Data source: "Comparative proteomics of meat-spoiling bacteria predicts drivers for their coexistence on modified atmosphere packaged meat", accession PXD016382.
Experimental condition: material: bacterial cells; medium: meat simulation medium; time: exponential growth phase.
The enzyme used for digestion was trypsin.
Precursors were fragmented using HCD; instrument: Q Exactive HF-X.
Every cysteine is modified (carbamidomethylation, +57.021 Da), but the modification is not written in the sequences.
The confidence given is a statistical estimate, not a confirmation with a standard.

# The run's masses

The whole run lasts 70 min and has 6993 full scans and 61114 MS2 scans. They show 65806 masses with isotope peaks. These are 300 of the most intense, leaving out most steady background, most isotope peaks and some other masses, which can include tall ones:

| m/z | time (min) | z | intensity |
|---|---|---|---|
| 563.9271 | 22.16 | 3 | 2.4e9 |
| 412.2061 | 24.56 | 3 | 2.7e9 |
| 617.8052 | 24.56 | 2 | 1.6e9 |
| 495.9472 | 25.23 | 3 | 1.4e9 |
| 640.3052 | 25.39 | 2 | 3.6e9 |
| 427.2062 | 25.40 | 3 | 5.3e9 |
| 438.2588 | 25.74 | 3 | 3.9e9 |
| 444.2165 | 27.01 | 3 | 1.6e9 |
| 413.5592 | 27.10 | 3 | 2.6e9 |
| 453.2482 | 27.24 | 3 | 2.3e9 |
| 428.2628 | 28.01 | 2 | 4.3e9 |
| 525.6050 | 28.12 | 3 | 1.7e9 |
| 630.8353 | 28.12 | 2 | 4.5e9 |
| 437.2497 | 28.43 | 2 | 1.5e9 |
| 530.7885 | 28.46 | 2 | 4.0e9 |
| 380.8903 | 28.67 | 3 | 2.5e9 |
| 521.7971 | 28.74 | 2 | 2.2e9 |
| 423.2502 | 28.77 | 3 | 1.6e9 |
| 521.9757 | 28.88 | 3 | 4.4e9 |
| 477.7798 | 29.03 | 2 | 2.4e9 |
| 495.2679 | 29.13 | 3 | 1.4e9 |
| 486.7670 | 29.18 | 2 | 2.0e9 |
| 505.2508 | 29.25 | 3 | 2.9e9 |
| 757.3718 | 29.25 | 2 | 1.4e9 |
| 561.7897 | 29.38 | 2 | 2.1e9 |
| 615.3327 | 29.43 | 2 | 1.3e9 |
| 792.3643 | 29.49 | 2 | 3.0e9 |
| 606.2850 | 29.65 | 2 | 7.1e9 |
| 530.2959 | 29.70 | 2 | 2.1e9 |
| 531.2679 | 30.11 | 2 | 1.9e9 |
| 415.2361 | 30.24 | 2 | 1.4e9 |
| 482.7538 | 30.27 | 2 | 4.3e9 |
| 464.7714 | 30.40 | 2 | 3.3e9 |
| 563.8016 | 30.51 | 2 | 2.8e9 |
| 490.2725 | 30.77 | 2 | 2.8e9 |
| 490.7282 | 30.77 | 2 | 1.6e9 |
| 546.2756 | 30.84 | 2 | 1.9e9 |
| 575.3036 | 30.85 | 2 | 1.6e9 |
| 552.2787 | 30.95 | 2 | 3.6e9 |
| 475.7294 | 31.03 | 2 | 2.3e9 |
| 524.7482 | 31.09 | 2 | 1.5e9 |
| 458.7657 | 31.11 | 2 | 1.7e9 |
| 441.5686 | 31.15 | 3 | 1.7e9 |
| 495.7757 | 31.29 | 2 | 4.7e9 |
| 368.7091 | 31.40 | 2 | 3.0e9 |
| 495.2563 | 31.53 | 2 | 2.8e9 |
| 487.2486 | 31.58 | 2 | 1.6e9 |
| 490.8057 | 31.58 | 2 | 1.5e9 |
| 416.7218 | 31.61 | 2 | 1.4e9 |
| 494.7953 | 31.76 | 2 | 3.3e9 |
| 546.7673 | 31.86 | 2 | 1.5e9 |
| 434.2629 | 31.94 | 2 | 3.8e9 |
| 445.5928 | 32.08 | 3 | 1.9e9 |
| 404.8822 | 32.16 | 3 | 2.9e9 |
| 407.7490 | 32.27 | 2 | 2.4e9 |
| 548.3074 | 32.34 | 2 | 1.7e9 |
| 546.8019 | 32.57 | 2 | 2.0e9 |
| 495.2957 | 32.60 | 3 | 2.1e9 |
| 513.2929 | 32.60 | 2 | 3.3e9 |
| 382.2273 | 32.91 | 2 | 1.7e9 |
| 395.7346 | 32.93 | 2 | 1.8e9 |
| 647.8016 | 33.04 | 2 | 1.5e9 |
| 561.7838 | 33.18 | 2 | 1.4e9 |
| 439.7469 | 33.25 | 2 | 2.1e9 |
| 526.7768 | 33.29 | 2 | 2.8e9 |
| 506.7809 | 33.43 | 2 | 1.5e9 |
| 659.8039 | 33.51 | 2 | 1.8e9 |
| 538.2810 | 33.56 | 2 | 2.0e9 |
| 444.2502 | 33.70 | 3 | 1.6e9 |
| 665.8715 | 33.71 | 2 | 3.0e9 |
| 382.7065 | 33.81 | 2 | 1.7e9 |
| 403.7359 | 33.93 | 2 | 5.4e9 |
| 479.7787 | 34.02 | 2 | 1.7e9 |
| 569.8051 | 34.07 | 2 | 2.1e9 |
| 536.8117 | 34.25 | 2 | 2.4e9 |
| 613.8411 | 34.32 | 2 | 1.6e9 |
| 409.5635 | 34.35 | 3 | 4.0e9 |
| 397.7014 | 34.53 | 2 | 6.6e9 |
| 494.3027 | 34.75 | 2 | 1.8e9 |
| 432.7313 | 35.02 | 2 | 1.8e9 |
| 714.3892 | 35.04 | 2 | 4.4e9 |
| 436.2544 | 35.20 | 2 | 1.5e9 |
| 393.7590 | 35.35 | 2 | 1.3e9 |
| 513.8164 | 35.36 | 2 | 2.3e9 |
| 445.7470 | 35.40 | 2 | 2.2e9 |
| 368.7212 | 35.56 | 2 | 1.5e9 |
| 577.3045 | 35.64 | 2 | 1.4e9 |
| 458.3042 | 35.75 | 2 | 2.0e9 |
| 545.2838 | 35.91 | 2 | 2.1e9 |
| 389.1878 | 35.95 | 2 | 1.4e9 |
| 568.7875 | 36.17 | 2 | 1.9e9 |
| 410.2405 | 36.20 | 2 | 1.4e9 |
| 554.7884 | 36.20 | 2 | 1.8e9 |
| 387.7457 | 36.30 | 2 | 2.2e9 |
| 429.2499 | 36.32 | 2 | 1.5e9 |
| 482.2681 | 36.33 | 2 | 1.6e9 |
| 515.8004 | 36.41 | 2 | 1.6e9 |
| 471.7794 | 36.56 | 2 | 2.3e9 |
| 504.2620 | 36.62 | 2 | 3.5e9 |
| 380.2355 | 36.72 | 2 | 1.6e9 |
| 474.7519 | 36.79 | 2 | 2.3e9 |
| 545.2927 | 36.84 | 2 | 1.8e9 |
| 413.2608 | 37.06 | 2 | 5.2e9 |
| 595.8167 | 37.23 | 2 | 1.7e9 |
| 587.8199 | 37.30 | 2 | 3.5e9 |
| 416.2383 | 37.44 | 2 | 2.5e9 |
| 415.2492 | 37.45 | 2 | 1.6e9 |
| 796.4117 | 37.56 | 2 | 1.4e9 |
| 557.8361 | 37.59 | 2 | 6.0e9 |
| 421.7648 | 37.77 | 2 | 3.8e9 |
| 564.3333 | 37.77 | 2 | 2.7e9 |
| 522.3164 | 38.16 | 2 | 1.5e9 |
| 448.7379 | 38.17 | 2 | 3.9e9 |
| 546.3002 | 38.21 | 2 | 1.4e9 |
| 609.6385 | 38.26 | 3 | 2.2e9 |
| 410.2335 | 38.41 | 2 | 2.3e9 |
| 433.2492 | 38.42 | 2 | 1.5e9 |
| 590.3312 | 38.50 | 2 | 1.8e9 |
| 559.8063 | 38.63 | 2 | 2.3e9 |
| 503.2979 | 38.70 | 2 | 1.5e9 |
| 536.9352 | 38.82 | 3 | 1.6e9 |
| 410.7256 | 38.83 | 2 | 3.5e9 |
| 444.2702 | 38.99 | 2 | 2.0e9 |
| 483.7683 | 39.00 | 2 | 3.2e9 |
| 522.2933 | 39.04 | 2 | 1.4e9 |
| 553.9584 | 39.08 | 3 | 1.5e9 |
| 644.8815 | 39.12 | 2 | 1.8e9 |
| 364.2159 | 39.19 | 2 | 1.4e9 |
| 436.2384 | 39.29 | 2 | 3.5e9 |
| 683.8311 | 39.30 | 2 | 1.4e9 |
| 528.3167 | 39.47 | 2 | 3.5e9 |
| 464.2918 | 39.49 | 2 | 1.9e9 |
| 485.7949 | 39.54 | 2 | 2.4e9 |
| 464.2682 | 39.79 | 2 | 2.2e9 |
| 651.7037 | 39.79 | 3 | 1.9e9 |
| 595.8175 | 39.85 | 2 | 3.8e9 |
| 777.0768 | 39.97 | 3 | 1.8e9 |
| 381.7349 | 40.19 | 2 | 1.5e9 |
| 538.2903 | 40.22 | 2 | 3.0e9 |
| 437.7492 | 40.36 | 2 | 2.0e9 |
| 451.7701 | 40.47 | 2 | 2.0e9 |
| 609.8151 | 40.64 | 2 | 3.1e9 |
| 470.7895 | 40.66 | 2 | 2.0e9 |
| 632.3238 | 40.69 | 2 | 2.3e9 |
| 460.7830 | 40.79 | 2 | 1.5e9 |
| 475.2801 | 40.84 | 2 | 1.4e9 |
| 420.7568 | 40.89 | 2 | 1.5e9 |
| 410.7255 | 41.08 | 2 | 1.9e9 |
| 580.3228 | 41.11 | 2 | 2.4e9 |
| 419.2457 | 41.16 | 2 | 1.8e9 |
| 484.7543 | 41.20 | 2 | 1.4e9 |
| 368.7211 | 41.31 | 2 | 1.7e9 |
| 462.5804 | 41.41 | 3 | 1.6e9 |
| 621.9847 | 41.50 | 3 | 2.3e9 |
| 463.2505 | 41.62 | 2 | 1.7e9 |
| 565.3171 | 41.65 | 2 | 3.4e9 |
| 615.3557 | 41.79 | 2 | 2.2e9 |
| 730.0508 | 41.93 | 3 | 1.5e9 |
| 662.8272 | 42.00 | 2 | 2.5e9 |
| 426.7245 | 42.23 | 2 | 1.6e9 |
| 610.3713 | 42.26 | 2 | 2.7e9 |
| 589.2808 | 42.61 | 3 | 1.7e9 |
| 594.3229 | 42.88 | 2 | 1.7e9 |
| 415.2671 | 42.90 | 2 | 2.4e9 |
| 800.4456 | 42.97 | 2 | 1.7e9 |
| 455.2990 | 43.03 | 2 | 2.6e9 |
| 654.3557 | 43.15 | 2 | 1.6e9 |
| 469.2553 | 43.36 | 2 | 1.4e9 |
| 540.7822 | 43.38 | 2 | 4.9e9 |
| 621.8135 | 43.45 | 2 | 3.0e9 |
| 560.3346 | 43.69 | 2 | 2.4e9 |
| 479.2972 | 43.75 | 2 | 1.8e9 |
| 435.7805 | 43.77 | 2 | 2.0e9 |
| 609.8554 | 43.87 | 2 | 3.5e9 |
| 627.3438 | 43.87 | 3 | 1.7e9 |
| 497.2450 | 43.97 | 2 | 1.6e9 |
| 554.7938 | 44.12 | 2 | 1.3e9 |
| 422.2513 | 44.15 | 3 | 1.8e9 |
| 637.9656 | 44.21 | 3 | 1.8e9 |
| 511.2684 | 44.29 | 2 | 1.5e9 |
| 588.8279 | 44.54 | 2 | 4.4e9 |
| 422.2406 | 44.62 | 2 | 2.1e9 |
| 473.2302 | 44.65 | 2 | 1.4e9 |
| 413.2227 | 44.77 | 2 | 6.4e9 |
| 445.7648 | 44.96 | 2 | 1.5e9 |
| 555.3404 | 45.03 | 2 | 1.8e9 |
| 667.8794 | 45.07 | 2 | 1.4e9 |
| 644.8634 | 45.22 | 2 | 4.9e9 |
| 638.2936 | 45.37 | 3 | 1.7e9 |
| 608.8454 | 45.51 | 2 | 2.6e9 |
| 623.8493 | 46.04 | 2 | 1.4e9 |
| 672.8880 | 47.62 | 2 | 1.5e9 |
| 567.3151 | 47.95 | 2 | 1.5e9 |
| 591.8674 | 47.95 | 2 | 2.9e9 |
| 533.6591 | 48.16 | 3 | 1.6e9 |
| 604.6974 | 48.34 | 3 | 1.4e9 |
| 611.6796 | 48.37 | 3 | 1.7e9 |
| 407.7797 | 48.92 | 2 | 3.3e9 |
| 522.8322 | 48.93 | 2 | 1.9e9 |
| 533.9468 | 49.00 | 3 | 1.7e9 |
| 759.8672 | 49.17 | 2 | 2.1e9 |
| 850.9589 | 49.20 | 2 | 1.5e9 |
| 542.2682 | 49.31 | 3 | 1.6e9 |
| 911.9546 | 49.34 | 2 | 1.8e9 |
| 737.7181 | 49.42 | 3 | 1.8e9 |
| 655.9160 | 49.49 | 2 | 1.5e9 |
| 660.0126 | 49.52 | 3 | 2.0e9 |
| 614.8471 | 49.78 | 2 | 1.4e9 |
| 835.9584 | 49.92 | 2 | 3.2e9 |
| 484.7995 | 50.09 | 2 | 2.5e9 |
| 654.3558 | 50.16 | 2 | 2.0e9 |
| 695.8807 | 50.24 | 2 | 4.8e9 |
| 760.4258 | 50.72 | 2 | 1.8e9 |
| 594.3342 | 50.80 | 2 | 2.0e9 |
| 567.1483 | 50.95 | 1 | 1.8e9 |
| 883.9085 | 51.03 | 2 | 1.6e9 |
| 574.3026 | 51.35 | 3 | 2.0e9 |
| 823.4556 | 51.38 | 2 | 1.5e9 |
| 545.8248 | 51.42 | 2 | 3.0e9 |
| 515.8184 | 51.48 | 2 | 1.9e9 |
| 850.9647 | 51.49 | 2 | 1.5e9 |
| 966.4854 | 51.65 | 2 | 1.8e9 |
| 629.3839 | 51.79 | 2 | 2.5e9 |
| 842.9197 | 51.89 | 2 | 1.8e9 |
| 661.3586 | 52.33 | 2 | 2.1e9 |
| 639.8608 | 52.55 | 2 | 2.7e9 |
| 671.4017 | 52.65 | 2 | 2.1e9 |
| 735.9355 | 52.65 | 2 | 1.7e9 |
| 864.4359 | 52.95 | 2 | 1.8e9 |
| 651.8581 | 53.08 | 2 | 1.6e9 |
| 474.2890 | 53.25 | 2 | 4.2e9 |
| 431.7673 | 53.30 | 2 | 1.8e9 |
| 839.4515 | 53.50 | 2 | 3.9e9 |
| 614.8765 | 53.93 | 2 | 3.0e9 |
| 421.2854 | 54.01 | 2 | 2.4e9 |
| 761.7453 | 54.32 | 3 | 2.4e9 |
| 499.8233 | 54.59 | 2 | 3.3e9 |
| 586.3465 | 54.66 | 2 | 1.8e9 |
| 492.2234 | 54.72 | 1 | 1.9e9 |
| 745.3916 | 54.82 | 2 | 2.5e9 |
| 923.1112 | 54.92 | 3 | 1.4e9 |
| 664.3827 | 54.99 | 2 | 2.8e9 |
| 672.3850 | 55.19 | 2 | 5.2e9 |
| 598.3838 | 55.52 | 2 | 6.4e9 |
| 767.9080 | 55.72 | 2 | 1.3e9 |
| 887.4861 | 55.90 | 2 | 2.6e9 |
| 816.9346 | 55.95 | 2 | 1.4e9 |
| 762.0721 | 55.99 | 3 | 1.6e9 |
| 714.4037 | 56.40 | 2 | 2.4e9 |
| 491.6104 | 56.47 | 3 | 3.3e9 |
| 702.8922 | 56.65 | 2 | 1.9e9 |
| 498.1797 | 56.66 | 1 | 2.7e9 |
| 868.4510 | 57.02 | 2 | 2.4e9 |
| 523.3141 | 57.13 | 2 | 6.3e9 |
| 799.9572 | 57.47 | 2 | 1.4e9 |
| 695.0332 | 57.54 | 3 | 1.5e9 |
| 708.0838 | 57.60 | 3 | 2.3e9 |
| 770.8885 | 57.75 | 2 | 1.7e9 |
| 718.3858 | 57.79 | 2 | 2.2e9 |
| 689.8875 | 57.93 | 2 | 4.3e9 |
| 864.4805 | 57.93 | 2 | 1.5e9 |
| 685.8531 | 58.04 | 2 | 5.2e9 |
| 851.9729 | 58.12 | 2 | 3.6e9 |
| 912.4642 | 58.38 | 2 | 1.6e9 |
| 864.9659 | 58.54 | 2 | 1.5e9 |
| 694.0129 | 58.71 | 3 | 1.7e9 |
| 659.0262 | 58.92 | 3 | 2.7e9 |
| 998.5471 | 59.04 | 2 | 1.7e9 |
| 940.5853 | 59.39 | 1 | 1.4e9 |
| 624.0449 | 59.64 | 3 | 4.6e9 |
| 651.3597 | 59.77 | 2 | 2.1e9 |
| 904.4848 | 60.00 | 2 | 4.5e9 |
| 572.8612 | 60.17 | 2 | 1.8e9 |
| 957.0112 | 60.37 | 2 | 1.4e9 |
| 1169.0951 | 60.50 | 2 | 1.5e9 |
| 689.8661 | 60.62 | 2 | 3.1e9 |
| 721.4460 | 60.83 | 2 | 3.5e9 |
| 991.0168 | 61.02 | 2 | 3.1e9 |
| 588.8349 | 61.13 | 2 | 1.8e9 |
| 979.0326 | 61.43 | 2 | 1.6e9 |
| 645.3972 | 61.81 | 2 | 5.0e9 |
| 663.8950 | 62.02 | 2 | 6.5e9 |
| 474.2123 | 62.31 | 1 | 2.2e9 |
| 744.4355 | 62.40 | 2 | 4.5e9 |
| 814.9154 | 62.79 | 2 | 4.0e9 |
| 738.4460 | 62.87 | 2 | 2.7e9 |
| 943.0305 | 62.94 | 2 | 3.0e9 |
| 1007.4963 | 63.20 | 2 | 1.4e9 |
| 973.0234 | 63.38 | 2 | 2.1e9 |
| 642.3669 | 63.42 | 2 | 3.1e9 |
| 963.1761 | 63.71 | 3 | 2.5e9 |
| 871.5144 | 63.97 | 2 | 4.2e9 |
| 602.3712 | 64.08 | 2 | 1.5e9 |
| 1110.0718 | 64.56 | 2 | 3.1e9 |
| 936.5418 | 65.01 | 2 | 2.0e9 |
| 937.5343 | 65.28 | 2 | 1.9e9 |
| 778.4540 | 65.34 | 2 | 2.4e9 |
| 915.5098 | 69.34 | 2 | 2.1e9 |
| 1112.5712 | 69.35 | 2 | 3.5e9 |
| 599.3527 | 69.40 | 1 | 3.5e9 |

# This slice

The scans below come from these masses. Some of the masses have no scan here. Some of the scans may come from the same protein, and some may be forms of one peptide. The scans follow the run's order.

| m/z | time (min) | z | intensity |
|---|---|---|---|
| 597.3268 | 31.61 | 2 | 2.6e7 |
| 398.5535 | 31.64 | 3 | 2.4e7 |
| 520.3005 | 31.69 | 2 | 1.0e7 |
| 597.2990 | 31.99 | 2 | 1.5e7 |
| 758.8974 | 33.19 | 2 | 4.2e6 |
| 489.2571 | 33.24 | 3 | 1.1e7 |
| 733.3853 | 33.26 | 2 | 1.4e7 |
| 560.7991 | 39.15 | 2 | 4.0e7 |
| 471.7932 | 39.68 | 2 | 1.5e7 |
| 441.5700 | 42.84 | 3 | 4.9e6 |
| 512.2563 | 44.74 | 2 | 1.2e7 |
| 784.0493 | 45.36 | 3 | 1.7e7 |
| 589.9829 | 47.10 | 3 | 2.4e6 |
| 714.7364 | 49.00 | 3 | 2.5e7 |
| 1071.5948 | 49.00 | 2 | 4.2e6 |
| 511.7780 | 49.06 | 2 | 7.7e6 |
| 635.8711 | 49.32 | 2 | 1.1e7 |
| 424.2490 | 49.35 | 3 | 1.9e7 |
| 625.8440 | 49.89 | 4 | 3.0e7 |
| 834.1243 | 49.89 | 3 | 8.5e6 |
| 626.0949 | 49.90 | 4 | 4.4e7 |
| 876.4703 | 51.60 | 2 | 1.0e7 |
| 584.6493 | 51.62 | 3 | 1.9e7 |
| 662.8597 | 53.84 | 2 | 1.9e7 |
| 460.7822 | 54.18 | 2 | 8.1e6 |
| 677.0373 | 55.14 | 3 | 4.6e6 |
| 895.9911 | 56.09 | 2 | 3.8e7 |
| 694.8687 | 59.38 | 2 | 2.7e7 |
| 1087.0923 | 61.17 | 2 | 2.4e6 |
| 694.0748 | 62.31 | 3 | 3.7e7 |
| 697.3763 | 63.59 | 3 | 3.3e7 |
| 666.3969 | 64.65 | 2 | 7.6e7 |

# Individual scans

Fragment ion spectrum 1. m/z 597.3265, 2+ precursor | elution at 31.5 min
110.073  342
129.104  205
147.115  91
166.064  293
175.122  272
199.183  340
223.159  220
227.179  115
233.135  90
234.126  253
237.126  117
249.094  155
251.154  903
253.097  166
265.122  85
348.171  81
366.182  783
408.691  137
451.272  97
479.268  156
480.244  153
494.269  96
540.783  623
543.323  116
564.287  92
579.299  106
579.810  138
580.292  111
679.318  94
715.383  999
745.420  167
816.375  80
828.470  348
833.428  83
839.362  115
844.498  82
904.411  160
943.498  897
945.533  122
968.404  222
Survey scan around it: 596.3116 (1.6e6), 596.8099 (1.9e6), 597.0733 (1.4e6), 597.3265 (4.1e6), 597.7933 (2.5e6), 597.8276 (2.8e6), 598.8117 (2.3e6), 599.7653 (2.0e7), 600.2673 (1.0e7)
Interpretation: LHDIPNTVER
How sure: confident, 99%
Lower-ranked matches: none
From: Orotidine 5'-phosphate decarboxylase (pyrF, A0A2R8A063)
Fragment assignments: y1 (175.122), y6 (715.383), y7 (828.470), y8 (943.498), y9(2+) (540.783), b2 (251.154), b3 (366.182), b4 (479.268), b3-H2O (348.171), a2 (223.159), a4 (451.272), HD internal (253.097), Imm-H (110.073)

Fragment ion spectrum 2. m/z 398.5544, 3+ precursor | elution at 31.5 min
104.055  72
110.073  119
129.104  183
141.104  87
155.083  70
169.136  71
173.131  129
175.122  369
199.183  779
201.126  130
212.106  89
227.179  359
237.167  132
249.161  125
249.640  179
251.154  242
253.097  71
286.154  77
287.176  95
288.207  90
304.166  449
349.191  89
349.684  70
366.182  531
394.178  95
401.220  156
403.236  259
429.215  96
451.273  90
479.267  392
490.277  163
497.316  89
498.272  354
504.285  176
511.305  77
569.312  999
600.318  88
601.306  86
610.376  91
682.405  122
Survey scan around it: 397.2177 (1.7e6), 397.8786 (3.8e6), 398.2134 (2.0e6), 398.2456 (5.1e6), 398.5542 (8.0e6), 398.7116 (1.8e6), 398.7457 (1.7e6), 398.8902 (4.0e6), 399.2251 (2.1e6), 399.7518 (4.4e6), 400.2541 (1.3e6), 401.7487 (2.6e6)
The same neutral mass as scan 1, in a different charge state and at about the same time. Shared peaks include scan 1's b2, b3, b4 and y1.
Interpretation: LHDIPNTVER
How sure: confident, 99%
Lower-ranked matches: none
From: Orotidine 5'-phosphate decarboxylase (pyrF, A0A2R8A063)
Fragment assignments: y1 (175.122), y2 (304.166), y3 (403.236), y4 (504.285), b2 (251.154), b3 (366.182), b4 (479.267), y2-H2O (286.154), y5-H2O (600.318), y5-NH3 (601.306), y6-H2O(2+) (349.191), y6-NH3(2+) (349.684), a4 (451.273), Imm-H (110.073)

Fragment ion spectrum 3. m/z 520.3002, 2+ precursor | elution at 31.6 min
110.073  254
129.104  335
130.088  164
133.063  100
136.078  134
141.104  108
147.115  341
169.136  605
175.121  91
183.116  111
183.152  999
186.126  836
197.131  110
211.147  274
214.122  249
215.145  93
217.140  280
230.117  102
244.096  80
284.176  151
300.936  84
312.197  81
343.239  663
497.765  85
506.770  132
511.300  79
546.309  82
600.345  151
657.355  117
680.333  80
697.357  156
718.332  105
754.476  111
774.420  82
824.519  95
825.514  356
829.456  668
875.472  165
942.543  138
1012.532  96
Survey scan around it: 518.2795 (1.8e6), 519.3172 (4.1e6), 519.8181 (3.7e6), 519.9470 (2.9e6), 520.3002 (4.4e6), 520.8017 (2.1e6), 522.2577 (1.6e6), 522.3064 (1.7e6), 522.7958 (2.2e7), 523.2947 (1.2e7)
Interpretation: PITQAADPVK
How sure: confident, 99%
Lower-ranked matches: none
From: Orotidine 5'-phosphate decarboxylase (pyrF, A0A2R8A063)
Fragment assignments: y1 (147.115), y3 (343.239), y6 (600.345), y8 (829.456), y9 (942.543), b2 (211.147), b3 (312.197), b5 (511.300), b7 (697.357), y1-H2O (129.104), y1-NH3 (130.088), b7-NH3 (680.333), b9-H2O (875.472), a2 (183.152), PV-CO internal (169.136), PV internal (197.131), TQ internal (230.117)

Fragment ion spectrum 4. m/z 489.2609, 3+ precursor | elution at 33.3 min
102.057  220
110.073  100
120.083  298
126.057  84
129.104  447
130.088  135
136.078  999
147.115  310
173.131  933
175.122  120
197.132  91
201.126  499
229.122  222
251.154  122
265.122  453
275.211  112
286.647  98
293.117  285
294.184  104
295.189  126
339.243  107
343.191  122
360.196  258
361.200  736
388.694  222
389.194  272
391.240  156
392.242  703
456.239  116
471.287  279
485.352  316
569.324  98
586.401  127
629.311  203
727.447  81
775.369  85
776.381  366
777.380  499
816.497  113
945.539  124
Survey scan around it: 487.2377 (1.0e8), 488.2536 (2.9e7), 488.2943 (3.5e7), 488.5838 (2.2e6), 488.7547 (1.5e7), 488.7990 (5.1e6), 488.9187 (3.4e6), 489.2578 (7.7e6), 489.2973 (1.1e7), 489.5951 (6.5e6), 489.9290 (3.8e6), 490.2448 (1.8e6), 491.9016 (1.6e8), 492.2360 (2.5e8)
Interpretation: YEVEETETPLKK
How sure: confident, 99%
Lower-ranked matches: none
From: Formamidopyrimidine-DNA glycosylase (mutM, A0A7Z8CY35)
Fragment assignments: y1 (147.115), y2 (275.211), y4 (485.352), y5 (586.401), y7 (816.497), y8 (945.539), b2 (293.117), y1-H2O (129.104), y1-NH3 (130.088), a2 (265.122), PLK internal (339.243), Imm-E (102.057), Imm-Y (136.078)

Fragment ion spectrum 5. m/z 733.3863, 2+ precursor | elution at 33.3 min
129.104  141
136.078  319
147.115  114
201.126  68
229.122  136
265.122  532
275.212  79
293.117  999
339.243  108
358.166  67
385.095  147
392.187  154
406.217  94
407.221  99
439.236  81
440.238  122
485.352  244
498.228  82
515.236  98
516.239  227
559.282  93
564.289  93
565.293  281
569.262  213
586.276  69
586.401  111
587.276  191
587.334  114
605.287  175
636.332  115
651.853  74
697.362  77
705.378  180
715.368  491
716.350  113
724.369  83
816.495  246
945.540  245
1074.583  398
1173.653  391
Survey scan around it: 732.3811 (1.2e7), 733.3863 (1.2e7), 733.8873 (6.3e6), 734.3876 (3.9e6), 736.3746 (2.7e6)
The same neutral mass as scan 4, in a different charge state and at about the same time. Recurring here: that scan's b2, y1, y2, y4, y5, y7 and y8.
Interpretation: YEVEETETPLKK
How sure: confident, 99%
Lower-ranked matches: none
From: Formamidopyrimidine-DNA glycosylase (mutM, A0A7Z8CY35)
Fragment assignments: y1 (147.115), y2 (275.212), y4 (485.352), y5 (586.401), y7 (816.495), y8 (945.540), y9 (1074.583), y10 (1173.653), y10(2+) (587.334), y11(2+) (651.853), b2 (293.117), b3 (392.187), y1-H2O (129.104), a2 (265.122), EV-CO internal (201.126), EV internal (229.122), PLK internal (339.243), EVE internal (358.166), Imm-Y (136.078)

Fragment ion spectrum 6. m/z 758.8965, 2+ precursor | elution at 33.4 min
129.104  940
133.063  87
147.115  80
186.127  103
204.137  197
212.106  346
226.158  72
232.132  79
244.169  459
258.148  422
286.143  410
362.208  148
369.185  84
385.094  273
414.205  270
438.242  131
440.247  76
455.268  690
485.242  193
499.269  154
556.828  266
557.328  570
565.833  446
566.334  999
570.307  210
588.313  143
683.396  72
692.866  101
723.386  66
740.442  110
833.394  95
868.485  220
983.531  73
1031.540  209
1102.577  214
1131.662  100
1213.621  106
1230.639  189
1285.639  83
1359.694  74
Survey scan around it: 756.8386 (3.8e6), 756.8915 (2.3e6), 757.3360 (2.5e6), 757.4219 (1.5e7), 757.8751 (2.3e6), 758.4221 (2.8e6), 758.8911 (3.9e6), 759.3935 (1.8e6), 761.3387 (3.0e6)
Interpretation: KIQQELQDSTNVN
How sure: probable, 90%
Lower-ranked matches: none
From: MmcQ/YjbR family DNA-binding protein (CKN69_04065, A0A7Z8D024)
Fragment assignments: y1 (133.063), y2 (232.132), b6 (740.442), b8 (983.531), b11 (1285.639), b12(2+) (692.866), b6-NH3(2+) (362.208)

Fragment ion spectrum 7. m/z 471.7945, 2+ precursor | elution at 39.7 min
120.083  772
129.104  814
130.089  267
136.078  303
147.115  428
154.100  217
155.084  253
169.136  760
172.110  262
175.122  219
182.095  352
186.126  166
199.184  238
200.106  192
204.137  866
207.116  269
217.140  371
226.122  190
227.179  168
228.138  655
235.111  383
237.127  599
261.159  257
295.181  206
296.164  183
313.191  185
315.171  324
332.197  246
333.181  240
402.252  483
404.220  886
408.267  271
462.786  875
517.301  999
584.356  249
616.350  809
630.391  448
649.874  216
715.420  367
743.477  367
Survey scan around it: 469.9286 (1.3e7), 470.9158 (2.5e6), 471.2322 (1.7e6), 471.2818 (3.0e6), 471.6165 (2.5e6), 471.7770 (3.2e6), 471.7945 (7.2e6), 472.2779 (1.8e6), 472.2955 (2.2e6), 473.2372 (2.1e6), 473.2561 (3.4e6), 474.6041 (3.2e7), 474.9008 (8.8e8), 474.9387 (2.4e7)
Interpretation: QALLIAEGK
How sure: probable, 90%
Lower-ranked matches: none
From: MmcQ/YjbR family DNA-binding protein (CKN69_04065, A0A7Z8D024)
Fragment assignments: y1 (147.115), y2 (204.137), y3 (333.181), y4 (404.220), y5 (517.301), y6 (630.391), y7 (743.477), b2 (200.106), b3 (313.191), y1-H2O (129.104), y1-NH3 (130.089), y2-H2O (186.126), y3-H2O (315.171), b2-H2O (182.095), b3-H2O (295.181), b3-NH3 (296.164), b4-H2O (408.267), a2 (172.110), precursor-H2O(2+) (462.786), LL-CO internal (199.184), LL internal (227.179)
Probable second peptide in the scan: GGLVVDAGVR (2+, m/z 471.78): y1 (175.122), b3 (228.138), y4 (402.252), y6 (616.350), y7 (715.420)

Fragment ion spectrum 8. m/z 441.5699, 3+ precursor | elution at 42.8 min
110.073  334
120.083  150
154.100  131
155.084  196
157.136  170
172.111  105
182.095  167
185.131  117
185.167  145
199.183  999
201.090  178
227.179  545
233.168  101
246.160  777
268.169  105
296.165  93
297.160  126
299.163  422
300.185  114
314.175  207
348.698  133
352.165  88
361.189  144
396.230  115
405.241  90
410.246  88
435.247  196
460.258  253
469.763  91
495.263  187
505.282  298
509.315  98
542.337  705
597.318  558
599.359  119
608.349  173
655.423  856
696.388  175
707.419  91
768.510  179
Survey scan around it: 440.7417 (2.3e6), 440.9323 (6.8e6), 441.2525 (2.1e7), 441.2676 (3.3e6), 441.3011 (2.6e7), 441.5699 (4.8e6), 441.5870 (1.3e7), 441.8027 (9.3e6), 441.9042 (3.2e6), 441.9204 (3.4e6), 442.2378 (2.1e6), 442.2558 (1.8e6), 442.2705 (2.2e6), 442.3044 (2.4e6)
Interpretation: LFALMGENKDGK
How sure: possible, 60%
Lower-ranked matches: none
From: MmcQ/YjbR family DNA-binding protein (CKN69_04065, A0A7Z8D024), if the peptide is right
Fragment assignments: a2 (233.168), Imm-F (120.083)

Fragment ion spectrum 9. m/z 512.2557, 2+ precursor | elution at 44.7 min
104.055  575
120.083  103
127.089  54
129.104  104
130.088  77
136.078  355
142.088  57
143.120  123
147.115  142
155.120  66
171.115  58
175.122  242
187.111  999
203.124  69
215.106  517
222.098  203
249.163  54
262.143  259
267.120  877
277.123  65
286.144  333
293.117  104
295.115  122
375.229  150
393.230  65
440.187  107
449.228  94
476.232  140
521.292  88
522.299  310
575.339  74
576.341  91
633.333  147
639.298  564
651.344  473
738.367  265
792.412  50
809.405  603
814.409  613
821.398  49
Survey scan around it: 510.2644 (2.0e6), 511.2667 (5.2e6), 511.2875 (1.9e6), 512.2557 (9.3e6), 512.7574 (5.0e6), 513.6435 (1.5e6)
Interpretation: DVAVYWDR
How sure: confident, 99%
Lower-ranked matches: none
From: Formamidopyrimidine-DNA glycosylase (mutM, A0A7Z8CY35)
Fragment assignments: y1 (175.122), y3 (476.232), y4 (639.298), y5 (738.367), y6 (809.405), b2 (215.106), b3 (286.144), a2 (187.111), VA-CO internal (143.120), VA internal (171.115), VYW internal (449.228), Imm-Y (136.078)

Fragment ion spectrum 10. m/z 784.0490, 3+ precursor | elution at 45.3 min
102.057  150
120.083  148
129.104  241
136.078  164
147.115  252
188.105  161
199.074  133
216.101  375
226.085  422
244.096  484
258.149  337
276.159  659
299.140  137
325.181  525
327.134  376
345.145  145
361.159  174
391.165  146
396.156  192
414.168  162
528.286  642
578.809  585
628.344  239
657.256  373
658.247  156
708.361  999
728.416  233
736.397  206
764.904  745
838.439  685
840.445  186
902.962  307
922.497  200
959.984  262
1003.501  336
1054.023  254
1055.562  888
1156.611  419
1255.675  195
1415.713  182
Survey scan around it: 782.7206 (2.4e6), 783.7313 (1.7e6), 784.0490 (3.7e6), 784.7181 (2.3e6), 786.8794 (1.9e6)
Interpretation: ENTSNEFLCVTPGIRPSGDEK
How sure: confident, 99%
Lower-ranked matches: none
From: Orotidine 5'-phosphate decarboxylase (pyrF, A0A2R8A063)
Fragment assignments: y1 (147.115), y2 (276.159), y10 (1055.562), y10(2+) (528.286), y11 (1156.611), y11(2+) (578.809), y12 (1255.675), y12(2+) (628.344), y13 (1415.713), y13(2+) (708.361), y14(2+) (764.904), y15(2+) (838.439), y16(2+) (902.962), y17(2+) (959.984), y18(2+) (1003.501), y19(2+) (1054.023), b2 (244.096), b3 (345.145), y1-H2O (129.104), y2-H2O (258.149), b2-H2O (226.085), b3-H2O (327.134), b4-H2O (414.168), b6-H2O (657.256), b6-NH3 (658.247), a1 (102.057), a2 (216.101), CVT internal (361.159), NEF internal (391.165), Imm-F (120.083)

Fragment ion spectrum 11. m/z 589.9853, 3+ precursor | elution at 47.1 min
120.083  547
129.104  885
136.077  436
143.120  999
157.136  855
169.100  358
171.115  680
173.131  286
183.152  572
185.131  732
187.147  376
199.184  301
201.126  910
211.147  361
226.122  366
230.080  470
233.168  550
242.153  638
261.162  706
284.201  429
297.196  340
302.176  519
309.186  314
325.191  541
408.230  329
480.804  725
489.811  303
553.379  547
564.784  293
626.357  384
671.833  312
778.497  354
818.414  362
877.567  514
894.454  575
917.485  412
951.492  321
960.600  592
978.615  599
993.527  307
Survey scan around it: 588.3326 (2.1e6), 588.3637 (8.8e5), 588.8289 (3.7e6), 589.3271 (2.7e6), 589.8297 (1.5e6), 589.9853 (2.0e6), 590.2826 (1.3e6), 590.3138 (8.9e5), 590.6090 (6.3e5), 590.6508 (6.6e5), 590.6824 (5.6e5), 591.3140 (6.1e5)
Interpretation: GLAALDVDM(ox)INVHAAGGK
How sure: possible, 60%
Lower-ranked matches: none
From: Orotidine 5'-phosphate decarboxylase (pyrF, A0A2R8A063), if the peptide is right
Fragment assignments: y11(2+) (564.784), y13(2+) (671.833), b2 (171.115), b3 (242.153), a2 (143.120)

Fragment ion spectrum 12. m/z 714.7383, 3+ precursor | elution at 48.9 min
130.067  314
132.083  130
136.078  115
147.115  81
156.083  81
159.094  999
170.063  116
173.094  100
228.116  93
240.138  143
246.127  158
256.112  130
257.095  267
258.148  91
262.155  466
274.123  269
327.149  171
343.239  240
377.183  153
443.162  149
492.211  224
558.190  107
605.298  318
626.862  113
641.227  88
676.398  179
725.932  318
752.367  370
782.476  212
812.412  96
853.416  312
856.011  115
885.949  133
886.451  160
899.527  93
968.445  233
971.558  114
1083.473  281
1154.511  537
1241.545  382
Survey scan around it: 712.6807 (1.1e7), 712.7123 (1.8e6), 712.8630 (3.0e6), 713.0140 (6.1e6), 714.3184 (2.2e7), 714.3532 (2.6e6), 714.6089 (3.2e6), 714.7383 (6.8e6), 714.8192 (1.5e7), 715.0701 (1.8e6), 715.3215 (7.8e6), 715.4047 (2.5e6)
Interpretation: EAGSSFIVVGRPITQAADPVK
How sure: probable, 90%
Lower-ranked matches: none
From: Orotidine 5'-phosphate decarboxylase (pyrF, A0A2R8A063)
Fragment assignments: y1 (147.115), y3 (343.239), y12(2+) (626.862), y13(2+) (676.398), y14(2+) (725.932), y15(2+) (782.476), y16(2+) (856.011), y17(2+) (899.527), y19(2+) (971.558), a2 (173.094)

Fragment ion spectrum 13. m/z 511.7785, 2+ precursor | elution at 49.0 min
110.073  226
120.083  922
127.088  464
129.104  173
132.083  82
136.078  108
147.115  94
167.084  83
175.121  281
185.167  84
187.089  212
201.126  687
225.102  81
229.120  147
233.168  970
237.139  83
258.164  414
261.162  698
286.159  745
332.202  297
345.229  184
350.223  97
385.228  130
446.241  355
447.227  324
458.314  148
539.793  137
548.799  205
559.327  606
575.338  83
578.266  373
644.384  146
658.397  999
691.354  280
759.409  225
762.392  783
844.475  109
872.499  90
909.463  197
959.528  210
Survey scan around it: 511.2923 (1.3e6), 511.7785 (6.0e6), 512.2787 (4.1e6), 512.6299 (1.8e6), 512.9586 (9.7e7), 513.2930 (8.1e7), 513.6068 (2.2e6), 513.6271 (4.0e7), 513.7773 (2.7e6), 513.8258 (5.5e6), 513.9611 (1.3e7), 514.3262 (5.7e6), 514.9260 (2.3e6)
Interpretation: LFALMGENK
How sure: confident, 99%
Lower-ranked matches: none
From: MmcQ/YjbR family DNA-binding protein (CKN69_04065, A0A7Z8D024)
Fragment assignments: y1 (147.115), y4 (447.227), y5 (578.266), y6 (691.354), y8 (909.463), b2 (261.162), b3 (332.202), b7 (762.392), y1-H2O (129.104), a2 (233.168), Imm-F (120.083)

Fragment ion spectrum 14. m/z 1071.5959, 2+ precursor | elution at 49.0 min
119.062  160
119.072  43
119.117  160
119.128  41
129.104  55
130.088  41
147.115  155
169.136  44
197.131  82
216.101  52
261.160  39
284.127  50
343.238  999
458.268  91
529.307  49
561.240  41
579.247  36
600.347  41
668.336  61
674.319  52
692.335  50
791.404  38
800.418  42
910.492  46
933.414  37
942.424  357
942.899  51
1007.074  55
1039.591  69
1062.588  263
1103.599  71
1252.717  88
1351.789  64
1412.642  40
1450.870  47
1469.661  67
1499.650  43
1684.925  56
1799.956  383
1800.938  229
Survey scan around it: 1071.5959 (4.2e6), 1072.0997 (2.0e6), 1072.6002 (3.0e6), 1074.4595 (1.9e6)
Relative to scan 3, the neutral mass is about 1102.59 Da heavier. Recurring here: that scan's y1, y3 and y6. Moved by the same mass: that scan's b7 to 1799.956 (b18 here).
Interpretation: EAGSSFIVVGRPITQAADPVK
How sure: confident, 99%
Lower-ranked matches: none
From: Orotidine 5'-phosphate decarboxylase (pyrF, A0A2R8A063)
Fragment assignments: y1 (147.115), y3 (343.238), y4 (458.268), y5 (529.307), y6 (600.347), y10 (1039.591), y12 (1252.717), y13 (1351.789), y14 (1450.870), y20(2+) (1007.074), b6 (579.247), b7 (692.335), b8 (791.404), b11 (1103.599), b17 (1684.925), b18 (1799.956), y1-H2O (129.104), y1-NH3 (130.088), b6-H2O (561.240), b7-H2O (674.319), precursor-H2O(2+) (1062.588), PV-CO internal (169.136), PV internal (197.131), AGS internal (216.101), ADP internal (284.127)

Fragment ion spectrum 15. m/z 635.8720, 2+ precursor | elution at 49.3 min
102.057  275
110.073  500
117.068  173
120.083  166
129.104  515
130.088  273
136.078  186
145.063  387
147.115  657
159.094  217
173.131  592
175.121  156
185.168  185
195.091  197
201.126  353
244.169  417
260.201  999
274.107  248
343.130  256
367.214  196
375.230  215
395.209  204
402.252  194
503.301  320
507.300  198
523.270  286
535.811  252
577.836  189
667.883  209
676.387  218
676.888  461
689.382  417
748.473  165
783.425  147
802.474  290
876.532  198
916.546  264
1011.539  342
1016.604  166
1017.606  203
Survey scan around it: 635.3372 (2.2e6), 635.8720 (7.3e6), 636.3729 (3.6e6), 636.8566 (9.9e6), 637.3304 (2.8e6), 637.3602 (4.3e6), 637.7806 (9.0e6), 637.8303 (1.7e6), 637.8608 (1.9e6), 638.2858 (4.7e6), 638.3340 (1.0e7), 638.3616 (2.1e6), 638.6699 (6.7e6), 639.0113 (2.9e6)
Interpretation: SLGHQIFLDLK
How sure: confident, 99%
Lower-ranked matches: none
From: Orotidine 5'-phosphate decarboxylase (pyrF, A0A2R8A063)
Fragment assignments: y1 (147.115), y2 (260.201), y3 (375.230), y6 (748.473), y7 (876.532), y8(2+) (507.300), y9(2+) (535.811), b2 (201.126), b4 (395.209), b5 (523.270), b7 (783.425), b9 (1011.539), y1-H2O (129.104), y1-NH3 (130.088), a2 (173.131), a4 (367.214), GH internal (195.091), Imm-H (110.073), Imm-F (120.083)

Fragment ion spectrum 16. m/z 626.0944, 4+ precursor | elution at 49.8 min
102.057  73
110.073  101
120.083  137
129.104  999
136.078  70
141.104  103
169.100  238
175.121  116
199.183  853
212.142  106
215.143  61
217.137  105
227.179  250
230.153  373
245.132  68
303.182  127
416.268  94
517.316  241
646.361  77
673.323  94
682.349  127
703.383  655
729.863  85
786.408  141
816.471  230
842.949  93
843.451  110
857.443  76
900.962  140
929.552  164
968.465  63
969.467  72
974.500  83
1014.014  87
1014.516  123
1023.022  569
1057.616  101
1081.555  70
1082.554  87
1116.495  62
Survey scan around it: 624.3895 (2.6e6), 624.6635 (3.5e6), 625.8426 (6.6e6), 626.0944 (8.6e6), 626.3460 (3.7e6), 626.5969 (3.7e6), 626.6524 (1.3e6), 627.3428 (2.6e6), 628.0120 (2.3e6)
Interpretation: IITKPFSGEEFGHQLIGETIQR with an M+1 precursor
How sure: confident, 99%
Lower-ranked matches: none
From: Formamidopyrimidine-DNA glycosylase (mutM, A0A7Z8CY35)
Fragment assignments: y1 (175.121), y2 (303.182), y3 (416.268), y4 (517.316), y5 (646.361), y6 (703.383), y7 (816.471), y8 (929.552), y9 (1057.616), y15(2+) (857.443), y16(2+) (900.962), y17(2+) (974.500), y18(2+) (1023.022), y18(3+) (682.349), b2 (227.179), b14(2+) (786.408), b15(2+) (842.949), y18-H2O(2+) (1014.014), y18-NH3(2+) (1014.516), a2 (199.183), TK-H2O internal (212.142), IT internal (215.143), PF-CO internal (217.137), TK internal (230.153), PF internal (245.132), Imm-E (102.057), Imm-H (110.073), Imm-F (120.083), b15(2+) iso1 (843.451)

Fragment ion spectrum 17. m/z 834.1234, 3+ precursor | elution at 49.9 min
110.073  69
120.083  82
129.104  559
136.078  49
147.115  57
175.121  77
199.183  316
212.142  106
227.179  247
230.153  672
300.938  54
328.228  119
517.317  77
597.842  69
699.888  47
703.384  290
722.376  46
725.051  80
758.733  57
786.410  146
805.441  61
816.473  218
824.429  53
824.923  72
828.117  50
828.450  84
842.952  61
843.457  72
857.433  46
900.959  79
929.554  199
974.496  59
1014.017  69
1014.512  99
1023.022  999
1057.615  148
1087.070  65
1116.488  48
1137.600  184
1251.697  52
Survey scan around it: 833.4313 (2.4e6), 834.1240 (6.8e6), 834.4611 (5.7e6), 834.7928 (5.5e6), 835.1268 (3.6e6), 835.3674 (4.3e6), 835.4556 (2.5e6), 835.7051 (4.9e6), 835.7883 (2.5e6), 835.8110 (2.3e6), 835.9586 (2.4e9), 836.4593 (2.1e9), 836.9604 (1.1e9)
Interpretation: IITKPFSGEEFGHQLIGETIQR
How sure: confident, 99%
Lower-ranked matches: none
From: Formamidopyrimidine-DNA glycosylase (mutM, A0A7Z8CY35)
Fragment assignments: y1 (175.121), y4 (517.317), y6 (703.384), y7 (816.473), y8 (929.554), y9 (1057.615), y10(2+) (597.842), y11 (1251.697), y12(2+) (699.888), y16(2+) (900.959), y17(2+) (974.496), y18(2+) (1023.022), y19(2+) (1087.070), y19(3+) (725.051), y20(2+) (1137.600), y20(3+) (758.733), b2 (227.179), b3 (328.228), b13(2+) (722.376), b14(2+) (786.410), b15(2+) (842.952), y18-H2O(2+) (1014.017), y18-NH3(2+) (1014.512), a2 (199.183), precursor-H2O(3+) (828.117), precursor-NH3(3+) (828.450), TK-H2O internal (212.142), TK internal (230.153), Imm-H (110.073), Imm-F (120.083), b15(2+) iso1 (843.457)

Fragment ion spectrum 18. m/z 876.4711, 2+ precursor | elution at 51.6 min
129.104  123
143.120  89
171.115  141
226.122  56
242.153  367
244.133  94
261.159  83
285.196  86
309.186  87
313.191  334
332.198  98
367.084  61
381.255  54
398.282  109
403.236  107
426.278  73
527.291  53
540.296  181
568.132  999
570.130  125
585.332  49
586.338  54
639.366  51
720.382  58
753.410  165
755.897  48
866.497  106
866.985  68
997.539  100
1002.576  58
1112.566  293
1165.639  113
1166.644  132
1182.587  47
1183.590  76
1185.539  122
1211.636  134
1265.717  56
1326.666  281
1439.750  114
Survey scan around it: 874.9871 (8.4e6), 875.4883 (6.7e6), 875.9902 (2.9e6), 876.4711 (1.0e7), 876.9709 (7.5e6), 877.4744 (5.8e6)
Interpretation: GLAALDVDMINVHAAGGK
How sure: confident, 99%
Lower-ranked matches: none
From: Orotidine 5'-phosphate decarboxylase (pyrF, A0A2R8A063)
Fragment assignments: y3 (261.159), y4 (332.198), y5 (403.236), y6 (540.296), y7 (639.366), y8 (753.410), y9 (866.497), y10 (997.539), y11 (1112.566), y12 (1211.636), y13 (1326.666), y14 (1439.750), y14(2+) (720.382), y15(2+) (755.897), b2 (171.115), b3 (242.153), b4 (313.191), b5 (426.278), y1-H2O (129.104), y3-NH3 (244.133), a2 (143.120), a4 (285.196), a5 (398.282)

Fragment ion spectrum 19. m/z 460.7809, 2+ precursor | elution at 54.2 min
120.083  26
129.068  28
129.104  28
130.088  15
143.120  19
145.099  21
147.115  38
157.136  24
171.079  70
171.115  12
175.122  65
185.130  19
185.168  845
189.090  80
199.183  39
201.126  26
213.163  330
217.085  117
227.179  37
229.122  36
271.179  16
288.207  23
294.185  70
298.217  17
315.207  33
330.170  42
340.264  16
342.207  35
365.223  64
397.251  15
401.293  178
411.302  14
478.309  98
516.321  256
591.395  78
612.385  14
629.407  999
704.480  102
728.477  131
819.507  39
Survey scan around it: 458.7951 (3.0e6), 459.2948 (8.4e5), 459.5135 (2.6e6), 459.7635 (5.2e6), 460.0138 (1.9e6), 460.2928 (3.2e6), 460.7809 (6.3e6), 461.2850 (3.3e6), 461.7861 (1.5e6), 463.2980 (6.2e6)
Interpretation: TDLILAFK
How sure: confident, 99%
Lower-ranked matches: none
From: Release factor glutamine methyltransferase (prmC, A0A7Z8D353)
Fragment assignments: y1 (147.115), y2 (294.185), y3 (365.223), y4 (478.309), y5 (591.395), y6 (704.480), y7 (819.507), b2 (217.085), b3 (330.170), y1-H2O (129.104), y1-NH3 (130.088), a2 (189.090), Imm-F (120.083)

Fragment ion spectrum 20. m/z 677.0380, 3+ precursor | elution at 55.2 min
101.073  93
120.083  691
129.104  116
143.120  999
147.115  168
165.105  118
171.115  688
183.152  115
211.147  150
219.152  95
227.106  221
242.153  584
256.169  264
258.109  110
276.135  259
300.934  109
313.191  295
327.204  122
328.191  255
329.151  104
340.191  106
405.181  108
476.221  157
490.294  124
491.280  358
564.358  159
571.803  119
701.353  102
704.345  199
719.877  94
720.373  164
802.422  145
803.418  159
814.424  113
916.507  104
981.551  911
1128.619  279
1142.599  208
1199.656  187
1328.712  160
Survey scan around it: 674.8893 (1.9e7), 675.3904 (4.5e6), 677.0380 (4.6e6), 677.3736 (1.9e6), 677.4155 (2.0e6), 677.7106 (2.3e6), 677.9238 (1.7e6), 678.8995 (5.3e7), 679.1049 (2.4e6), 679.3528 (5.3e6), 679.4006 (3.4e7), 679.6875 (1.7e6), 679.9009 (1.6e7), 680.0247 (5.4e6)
Interpretation: AVAALFQEAFPASHVTIEK
How sure: confident, 99%
Lower-ranked matches: none
From: Release factor glutamine methyltransferase (prmC, A0A7Z8D353)
Fragment assignments: y1 (147.115), y4 (490.294), y9 (981.551), y9(2+) (491.280), y10 (1128.619), y11 (1199.656), y12 (1328.712), y14(2+) (802.422), b2 (171.115), b3 (242.153), b4 (313.191), y1-H2O (129.104), y13-H2O(2+) (719.877), y13-NH3(2+) (720.373), a2 (143.120), AAL internal (256.169), QEA internal (329.151), FQE internal (405.181), FQEA internal (476.221), Imm-Q (101.073), Imm-F (120.083)

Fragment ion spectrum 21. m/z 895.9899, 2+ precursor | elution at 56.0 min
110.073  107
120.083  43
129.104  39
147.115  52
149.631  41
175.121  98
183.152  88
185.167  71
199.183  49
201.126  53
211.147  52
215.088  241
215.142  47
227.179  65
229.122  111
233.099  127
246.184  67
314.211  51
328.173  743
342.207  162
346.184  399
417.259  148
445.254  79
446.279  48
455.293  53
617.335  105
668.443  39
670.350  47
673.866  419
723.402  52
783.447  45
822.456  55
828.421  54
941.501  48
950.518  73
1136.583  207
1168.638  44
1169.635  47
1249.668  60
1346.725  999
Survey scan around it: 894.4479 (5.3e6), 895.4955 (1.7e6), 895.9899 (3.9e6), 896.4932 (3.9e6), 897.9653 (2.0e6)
Interpretation: MTLVPLGEQYNVTGIR
How sure: confident, 99%
Lower-ranked matches: none
From: Formamidopyrimidine-DNA glycosylase (mutM, A0A7Z8CY35)
Fragment assignments: y1 (175.121), y4 (446.279), y7 (822.456), y8 (950.518), y10 (1136.583), y11 (1249.668), y12 (1346.725), y12(2+) (673.866), y13(2+) (723.402), b2 (233.099), b3 (346.184), b4 (445.254), b2-H2O (215.088), b3-H2O (328.173), a4 (417.259), PL-CO internal (183.152), VT internal (201.126), PL internal (211.147), TL internal (215.142), TLV internal (314.211)

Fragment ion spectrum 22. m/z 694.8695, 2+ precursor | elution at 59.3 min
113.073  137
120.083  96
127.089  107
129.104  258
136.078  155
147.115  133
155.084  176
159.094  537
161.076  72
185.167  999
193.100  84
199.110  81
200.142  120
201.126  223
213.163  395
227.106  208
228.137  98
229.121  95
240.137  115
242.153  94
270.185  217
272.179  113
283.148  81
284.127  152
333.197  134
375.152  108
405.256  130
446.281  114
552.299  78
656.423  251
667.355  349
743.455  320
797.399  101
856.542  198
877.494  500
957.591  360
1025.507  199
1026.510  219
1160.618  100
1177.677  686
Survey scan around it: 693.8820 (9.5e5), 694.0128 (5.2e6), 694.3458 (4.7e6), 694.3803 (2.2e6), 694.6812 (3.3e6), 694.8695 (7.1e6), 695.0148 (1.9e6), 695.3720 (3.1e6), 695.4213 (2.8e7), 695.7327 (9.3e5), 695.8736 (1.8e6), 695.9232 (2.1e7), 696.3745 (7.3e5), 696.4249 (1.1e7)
Interpretation: DLGPEPIPEFFK
How sure: probable, 90%
Lower-ranked matches: none
From: Formamidopyrimidine-DNA glycosylase (mutM, A0A7Z8CY35)
Fragment assignments: y1 (147.115), y5 (667.355), y7 (877.494), y9(2+) (552.299), y10 (1160.618), b2 (229.121), y1-H2O (129.104), a2 (201.126), Imm-F (120.083)
Probable second peptide in the scan: LVGYTISPILWK (2+, m/z 695.42): b2 (213.163), b3 (270.185), y2 (333.197), y3 (446.281), y5 (656.423), y6 (743.455), y7 (856.542), y8 (957.591), y10 (1177.677)

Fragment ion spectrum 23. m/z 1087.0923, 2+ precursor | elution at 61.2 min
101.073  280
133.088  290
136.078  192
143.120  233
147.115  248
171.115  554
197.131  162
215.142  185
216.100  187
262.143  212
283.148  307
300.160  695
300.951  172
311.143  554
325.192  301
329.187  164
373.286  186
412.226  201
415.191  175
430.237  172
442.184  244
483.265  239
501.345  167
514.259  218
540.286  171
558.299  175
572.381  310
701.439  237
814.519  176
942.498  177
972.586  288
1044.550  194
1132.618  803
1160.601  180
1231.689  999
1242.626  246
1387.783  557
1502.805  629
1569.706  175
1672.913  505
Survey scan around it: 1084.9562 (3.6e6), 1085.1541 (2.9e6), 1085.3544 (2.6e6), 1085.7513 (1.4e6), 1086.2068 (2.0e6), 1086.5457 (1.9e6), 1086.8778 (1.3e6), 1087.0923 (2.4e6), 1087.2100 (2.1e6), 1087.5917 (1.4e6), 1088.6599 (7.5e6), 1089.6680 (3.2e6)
Interpretation: LTQSAGLDGVVCSALEAQLIK
How sure: confident, 99%
Lower-ranked matches: none
From: Orotidine 5'-phosphate decarboxylase (pyrF, A0A2R8A063)
Fragment assignments: y1 (147.115), y3 (373.286), y4 (501.345), y5 (572.381), y7 (814.519), y9 (972.586), y10 (1132.618), y11 (1231.689), y13 (1387.783), y14 (1502.805), y16 (1672.913), b2 (215.142), b4 (430.237), b6 (558.299), b10 (942.498), b2-H2O (197.131), b3-H2O (325.192), b4-H2O (412.226), b5-H2O (483.265), b6-H2O (540.286), GL-CO internal (143.120), GL internal (171.115), QS internal (216.100), SAGL internal (329.187), Imm-Q (101.073)

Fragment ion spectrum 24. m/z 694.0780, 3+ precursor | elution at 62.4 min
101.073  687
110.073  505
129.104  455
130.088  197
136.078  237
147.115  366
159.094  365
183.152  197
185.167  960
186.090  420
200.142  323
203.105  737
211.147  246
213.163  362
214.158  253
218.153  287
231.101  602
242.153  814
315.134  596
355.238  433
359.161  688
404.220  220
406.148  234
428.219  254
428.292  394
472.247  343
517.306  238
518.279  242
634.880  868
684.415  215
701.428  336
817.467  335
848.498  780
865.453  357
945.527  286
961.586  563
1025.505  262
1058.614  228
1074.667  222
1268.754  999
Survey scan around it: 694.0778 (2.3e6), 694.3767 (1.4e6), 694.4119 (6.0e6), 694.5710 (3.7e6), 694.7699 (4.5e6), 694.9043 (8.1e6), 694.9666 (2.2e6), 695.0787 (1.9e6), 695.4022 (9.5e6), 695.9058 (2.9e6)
Interpretation: TEQLIQVPLLQSVIHYAK
How sure: confident, 99%
Lower-ranked matches: none
From: Orotidine 5'-phosphate decarboxylase (pyrF, A0A2R8A063)
Fragment assignments: y1 (147.115), y2 (218.153), y4 (518.279), y7 (817.467), y8 (945.527), y9 (1058.614), y11 (1268.754), y11(2+) (634.880), y12(2+) (684.415), b2 (231.101), b3 (359.161), b4 (472.247), y1-H2O (129.104), y1-NH3 (130.088), y2-H2O (200.142), a2 (203.105), PL-CO internal (183.152), VI-CO internal (185.167), PL internal (211.147), VI internal (213.163), QL-CO internal (214.158), QL internal (242.153), QLI internal (355.238), Imm-Q (101.073), Imm-H (110.073), Imm-Y (136.078)
Probable second peptide in the scan: ANELLFALLQEK (2+, m/z 694.90): b2 (186.090), b3 (315.134), y3 (404.220), b4 (428.219), y4 (517.306), y6 (701.428), y7 (848.498), y8 (961.586), y9 (1074.667)

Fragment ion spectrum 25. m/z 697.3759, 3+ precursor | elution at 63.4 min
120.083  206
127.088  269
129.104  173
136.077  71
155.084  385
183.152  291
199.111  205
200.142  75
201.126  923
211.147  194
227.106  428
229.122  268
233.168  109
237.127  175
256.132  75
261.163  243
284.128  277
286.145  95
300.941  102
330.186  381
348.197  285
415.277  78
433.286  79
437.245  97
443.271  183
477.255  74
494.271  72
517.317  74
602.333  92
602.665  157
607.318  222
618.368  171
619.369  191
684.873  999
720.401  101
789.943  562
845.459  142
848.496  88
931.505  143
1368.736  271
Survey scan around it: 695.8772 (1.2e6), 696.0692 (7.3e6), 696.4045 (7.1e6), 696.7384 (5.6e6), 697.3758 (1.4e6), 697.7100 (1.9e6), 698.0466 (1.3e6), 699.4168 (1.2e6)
Relative to scan 22, this peptide measures about 701.38 Da heavier. The peaks in common include scan 22's b2. Shifted by that mass: scan 22's y1 to 848.496 (y7 here), y5 to 1368.736 (y11 here).
Interpretation: DLGPEPIPEFFKLPEFSK
How sure: probable, 90%
Lower-ranked matches: none
From: Formamidopyrimidine-DNA glycosylase (mutM, A0A7Z8CY35)
Fragment assignments: y5 (607.318), y6 (720.401), y7 (848.496), y11 (1368.736), y11(2+) (684.873), y13(2+) (789.943), y15(3+) (602.333), y16(2+) (931.505), b2 (229.122), b3 (286.145), y1-H2O (129.104), y14-H2O(2+) (845.459), a2 (201.126), GP-CO internal (127.088), GP internal (155.084), PI-CO internal (183.152), PE-CO internal (199.111), PI internal (211.147), PE internal (227.106), GPE internal (284.128), PEPI internal (437.245), Imm-F (120.083), y15(3+) iso1 (602.665)

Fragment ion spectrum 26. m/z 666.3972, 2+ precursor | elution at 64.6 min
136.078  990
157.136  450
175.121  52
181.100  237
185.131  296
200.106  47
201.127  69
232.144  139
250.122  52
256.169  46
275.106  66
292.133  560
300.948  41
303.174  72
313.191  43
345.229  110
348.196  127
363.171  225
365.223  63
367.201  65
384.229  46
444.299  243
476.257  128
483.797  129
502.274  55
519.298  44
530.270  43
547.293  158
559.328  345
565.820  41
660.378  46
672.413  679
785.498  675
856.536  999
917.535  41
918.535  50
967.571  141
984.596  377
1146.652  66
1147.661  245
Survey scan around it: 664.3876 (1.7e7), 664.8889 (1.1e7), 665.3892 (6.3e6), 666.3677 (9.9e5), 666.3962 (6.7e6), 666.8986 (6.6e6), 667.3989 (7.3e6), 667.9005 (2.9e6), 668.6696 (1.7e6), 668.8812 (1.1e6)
Interpretation: ALYQAIIDVLGR
How sure: confident, 99%
Lower-ranked matches: none
From: Formamidopyrimidine-DNA glycosylase (mutM, A0A7Z8CY35)
Fragment assignments: y1 (175.121), y2 (232.144), y3 (345.229), y4 (444.299), y5 (559.328), y6 (672.413), y7 (785.498), y8 (856.536), y9 (984.596), y10 (1147.661), b2 (185.131), b3 (348.196), b4 (476.257), b5 (547.293), b6 (660.378), y9-NH3 (967.571), y9-H2O(2+) (483.797), y10-NH3(2+) (565.820), b5-NH3 (530.270), a2 (157.136), a5 (519.298), QA internal (200.106), YQ internal (292.133), QAI internal (313.191), YQA internal (363.171), Imm-Y (136.078)

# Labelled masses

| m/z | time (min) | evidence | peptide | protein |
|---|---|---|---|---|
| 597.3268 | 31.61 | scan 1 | LHDIPNTVER | pyrF |
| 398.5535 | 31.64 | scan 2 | LHDIPNTVER | pyrF |
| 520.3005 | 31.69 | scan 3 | PITQAADPVK | pyrF |
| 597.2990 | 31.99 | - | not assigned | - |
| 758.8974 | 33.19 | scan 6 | KIQQELQDSTNVN | MmcQ/YjbR family DNA-binding protein (A0A7Z8D024) |
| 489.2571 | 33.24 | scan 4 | YEVEETETPLKK | mutM |
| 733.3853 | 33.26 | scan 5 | YEVEETETPLKK | mutM |
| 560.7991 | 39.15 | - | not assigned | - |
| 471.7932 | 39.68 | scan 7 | QALLIAEGK | MmcQ/YjbR family DNA-binding protein (A0A7Z8D024) |
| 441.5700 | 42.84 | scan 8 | LFALMGENKDGK (uncertain) | MmcQ/YjbR family DNA-binding protein (A0A7Z8D024), if the peptide is right |
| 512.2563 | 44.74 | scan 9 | DVAVYWDR | mutM |
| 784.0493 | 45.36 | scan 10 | ENTSNEFLCVTPGIRPSGDEK | pyrF |
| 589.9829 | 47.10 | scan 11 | GLAALDVDM(ox)INVHAAGGK (uncertain) | pyrF, if the peptide is right |
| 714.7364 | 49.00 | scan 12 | EAGSSFIVVGRPITQAADPVK | pyrF |
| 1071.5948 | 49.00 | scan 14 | EAGSSFIVVGRPITQAADPVK | pyrF |
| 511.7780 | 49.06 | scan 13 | LFALMGENK | MmcQ/YjbR family DNA-binding protein (A0A7Z8D024) |
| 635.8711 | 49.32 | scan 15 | SLGHQIFLDLK | pyrF |
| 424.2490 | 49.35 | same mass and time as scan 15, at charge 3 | SLGHQIFLDLK | pyrF |
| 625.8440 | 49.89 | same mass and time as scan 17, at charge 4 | IITKPFSGEEFGHQLIGETIQR | mutM |
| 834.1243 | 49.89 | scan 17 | IITKPFSGEEFGHQLIGETIQR | mutM |
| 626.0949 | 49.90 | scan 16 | IITKPFSGEEFGHQLIGETIQR with an M+1 precursor | mutM |
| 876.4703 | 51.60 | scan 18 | GLAALDVDMINVHAAGGK | pyrF |
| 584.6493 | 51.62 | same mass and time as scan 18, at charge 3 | GLAALDVDMINVHAAGGK | pyrF |
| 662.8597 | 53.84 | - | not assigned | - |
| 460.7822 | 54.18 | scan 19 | TDLILAFK | prmC |
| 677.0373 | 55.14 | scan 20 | AVAALFQEAFPASHVTIEK | prmC |
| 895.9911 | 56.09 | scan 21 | MTLVPLGEQYNVTGIR | mutM |
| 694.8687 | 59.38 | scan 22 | DLGPEPIPEFFK | mutM |
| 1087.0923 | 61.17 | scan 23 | LTQSAGLDGVVCSALEAQLIK | pyrF |
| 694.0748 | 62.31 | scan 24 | TEQLIQVPLLQSVIHYAK | pyrF |
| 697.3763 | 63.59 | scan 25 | DLGPEPIPEFFKLPEFSK | mutM |
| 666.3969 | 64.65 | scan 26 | ALYQAIIDVLGR | mutM |

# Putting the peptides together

- Scans 1, 2, 3, 10, 12, 14, 15, 18, 23 and 24: 8 peptides of Orotidine 5'-phosphate decarboxylase (pyrF, A0A2R8A063). These scans cover residues 51-71, 75-92, 131-190 and 204-224 of its 238 residues. Scan 11 may belong here too.
- Scans 4, 5, 9, 16, 17, 21, 22, 25 and 26: 7 peptides of Formamidopyrimidine-DNA glycosylase (mutM, A0A7Z8CY35). These scans cover residues 25-54, 81-92, 117-150 and 202-213 of its 286 residues.
- Scans 6, 7 and 13: 3 peptides of MmcQ/YjbR family DNA-binding protein (CKN69_04065, A0A7Z8D024). These scans cover residues 7-15, 39-47 and 116-128 of its 128 residues. Scan 8 may belong here too.
- Scans 19 and 20: 2 peptides of Release factor glutamine methyltransferase (prmC, A0A7Z8D353). These scans cover residues 41-48 and 251-269 of its 283 residues.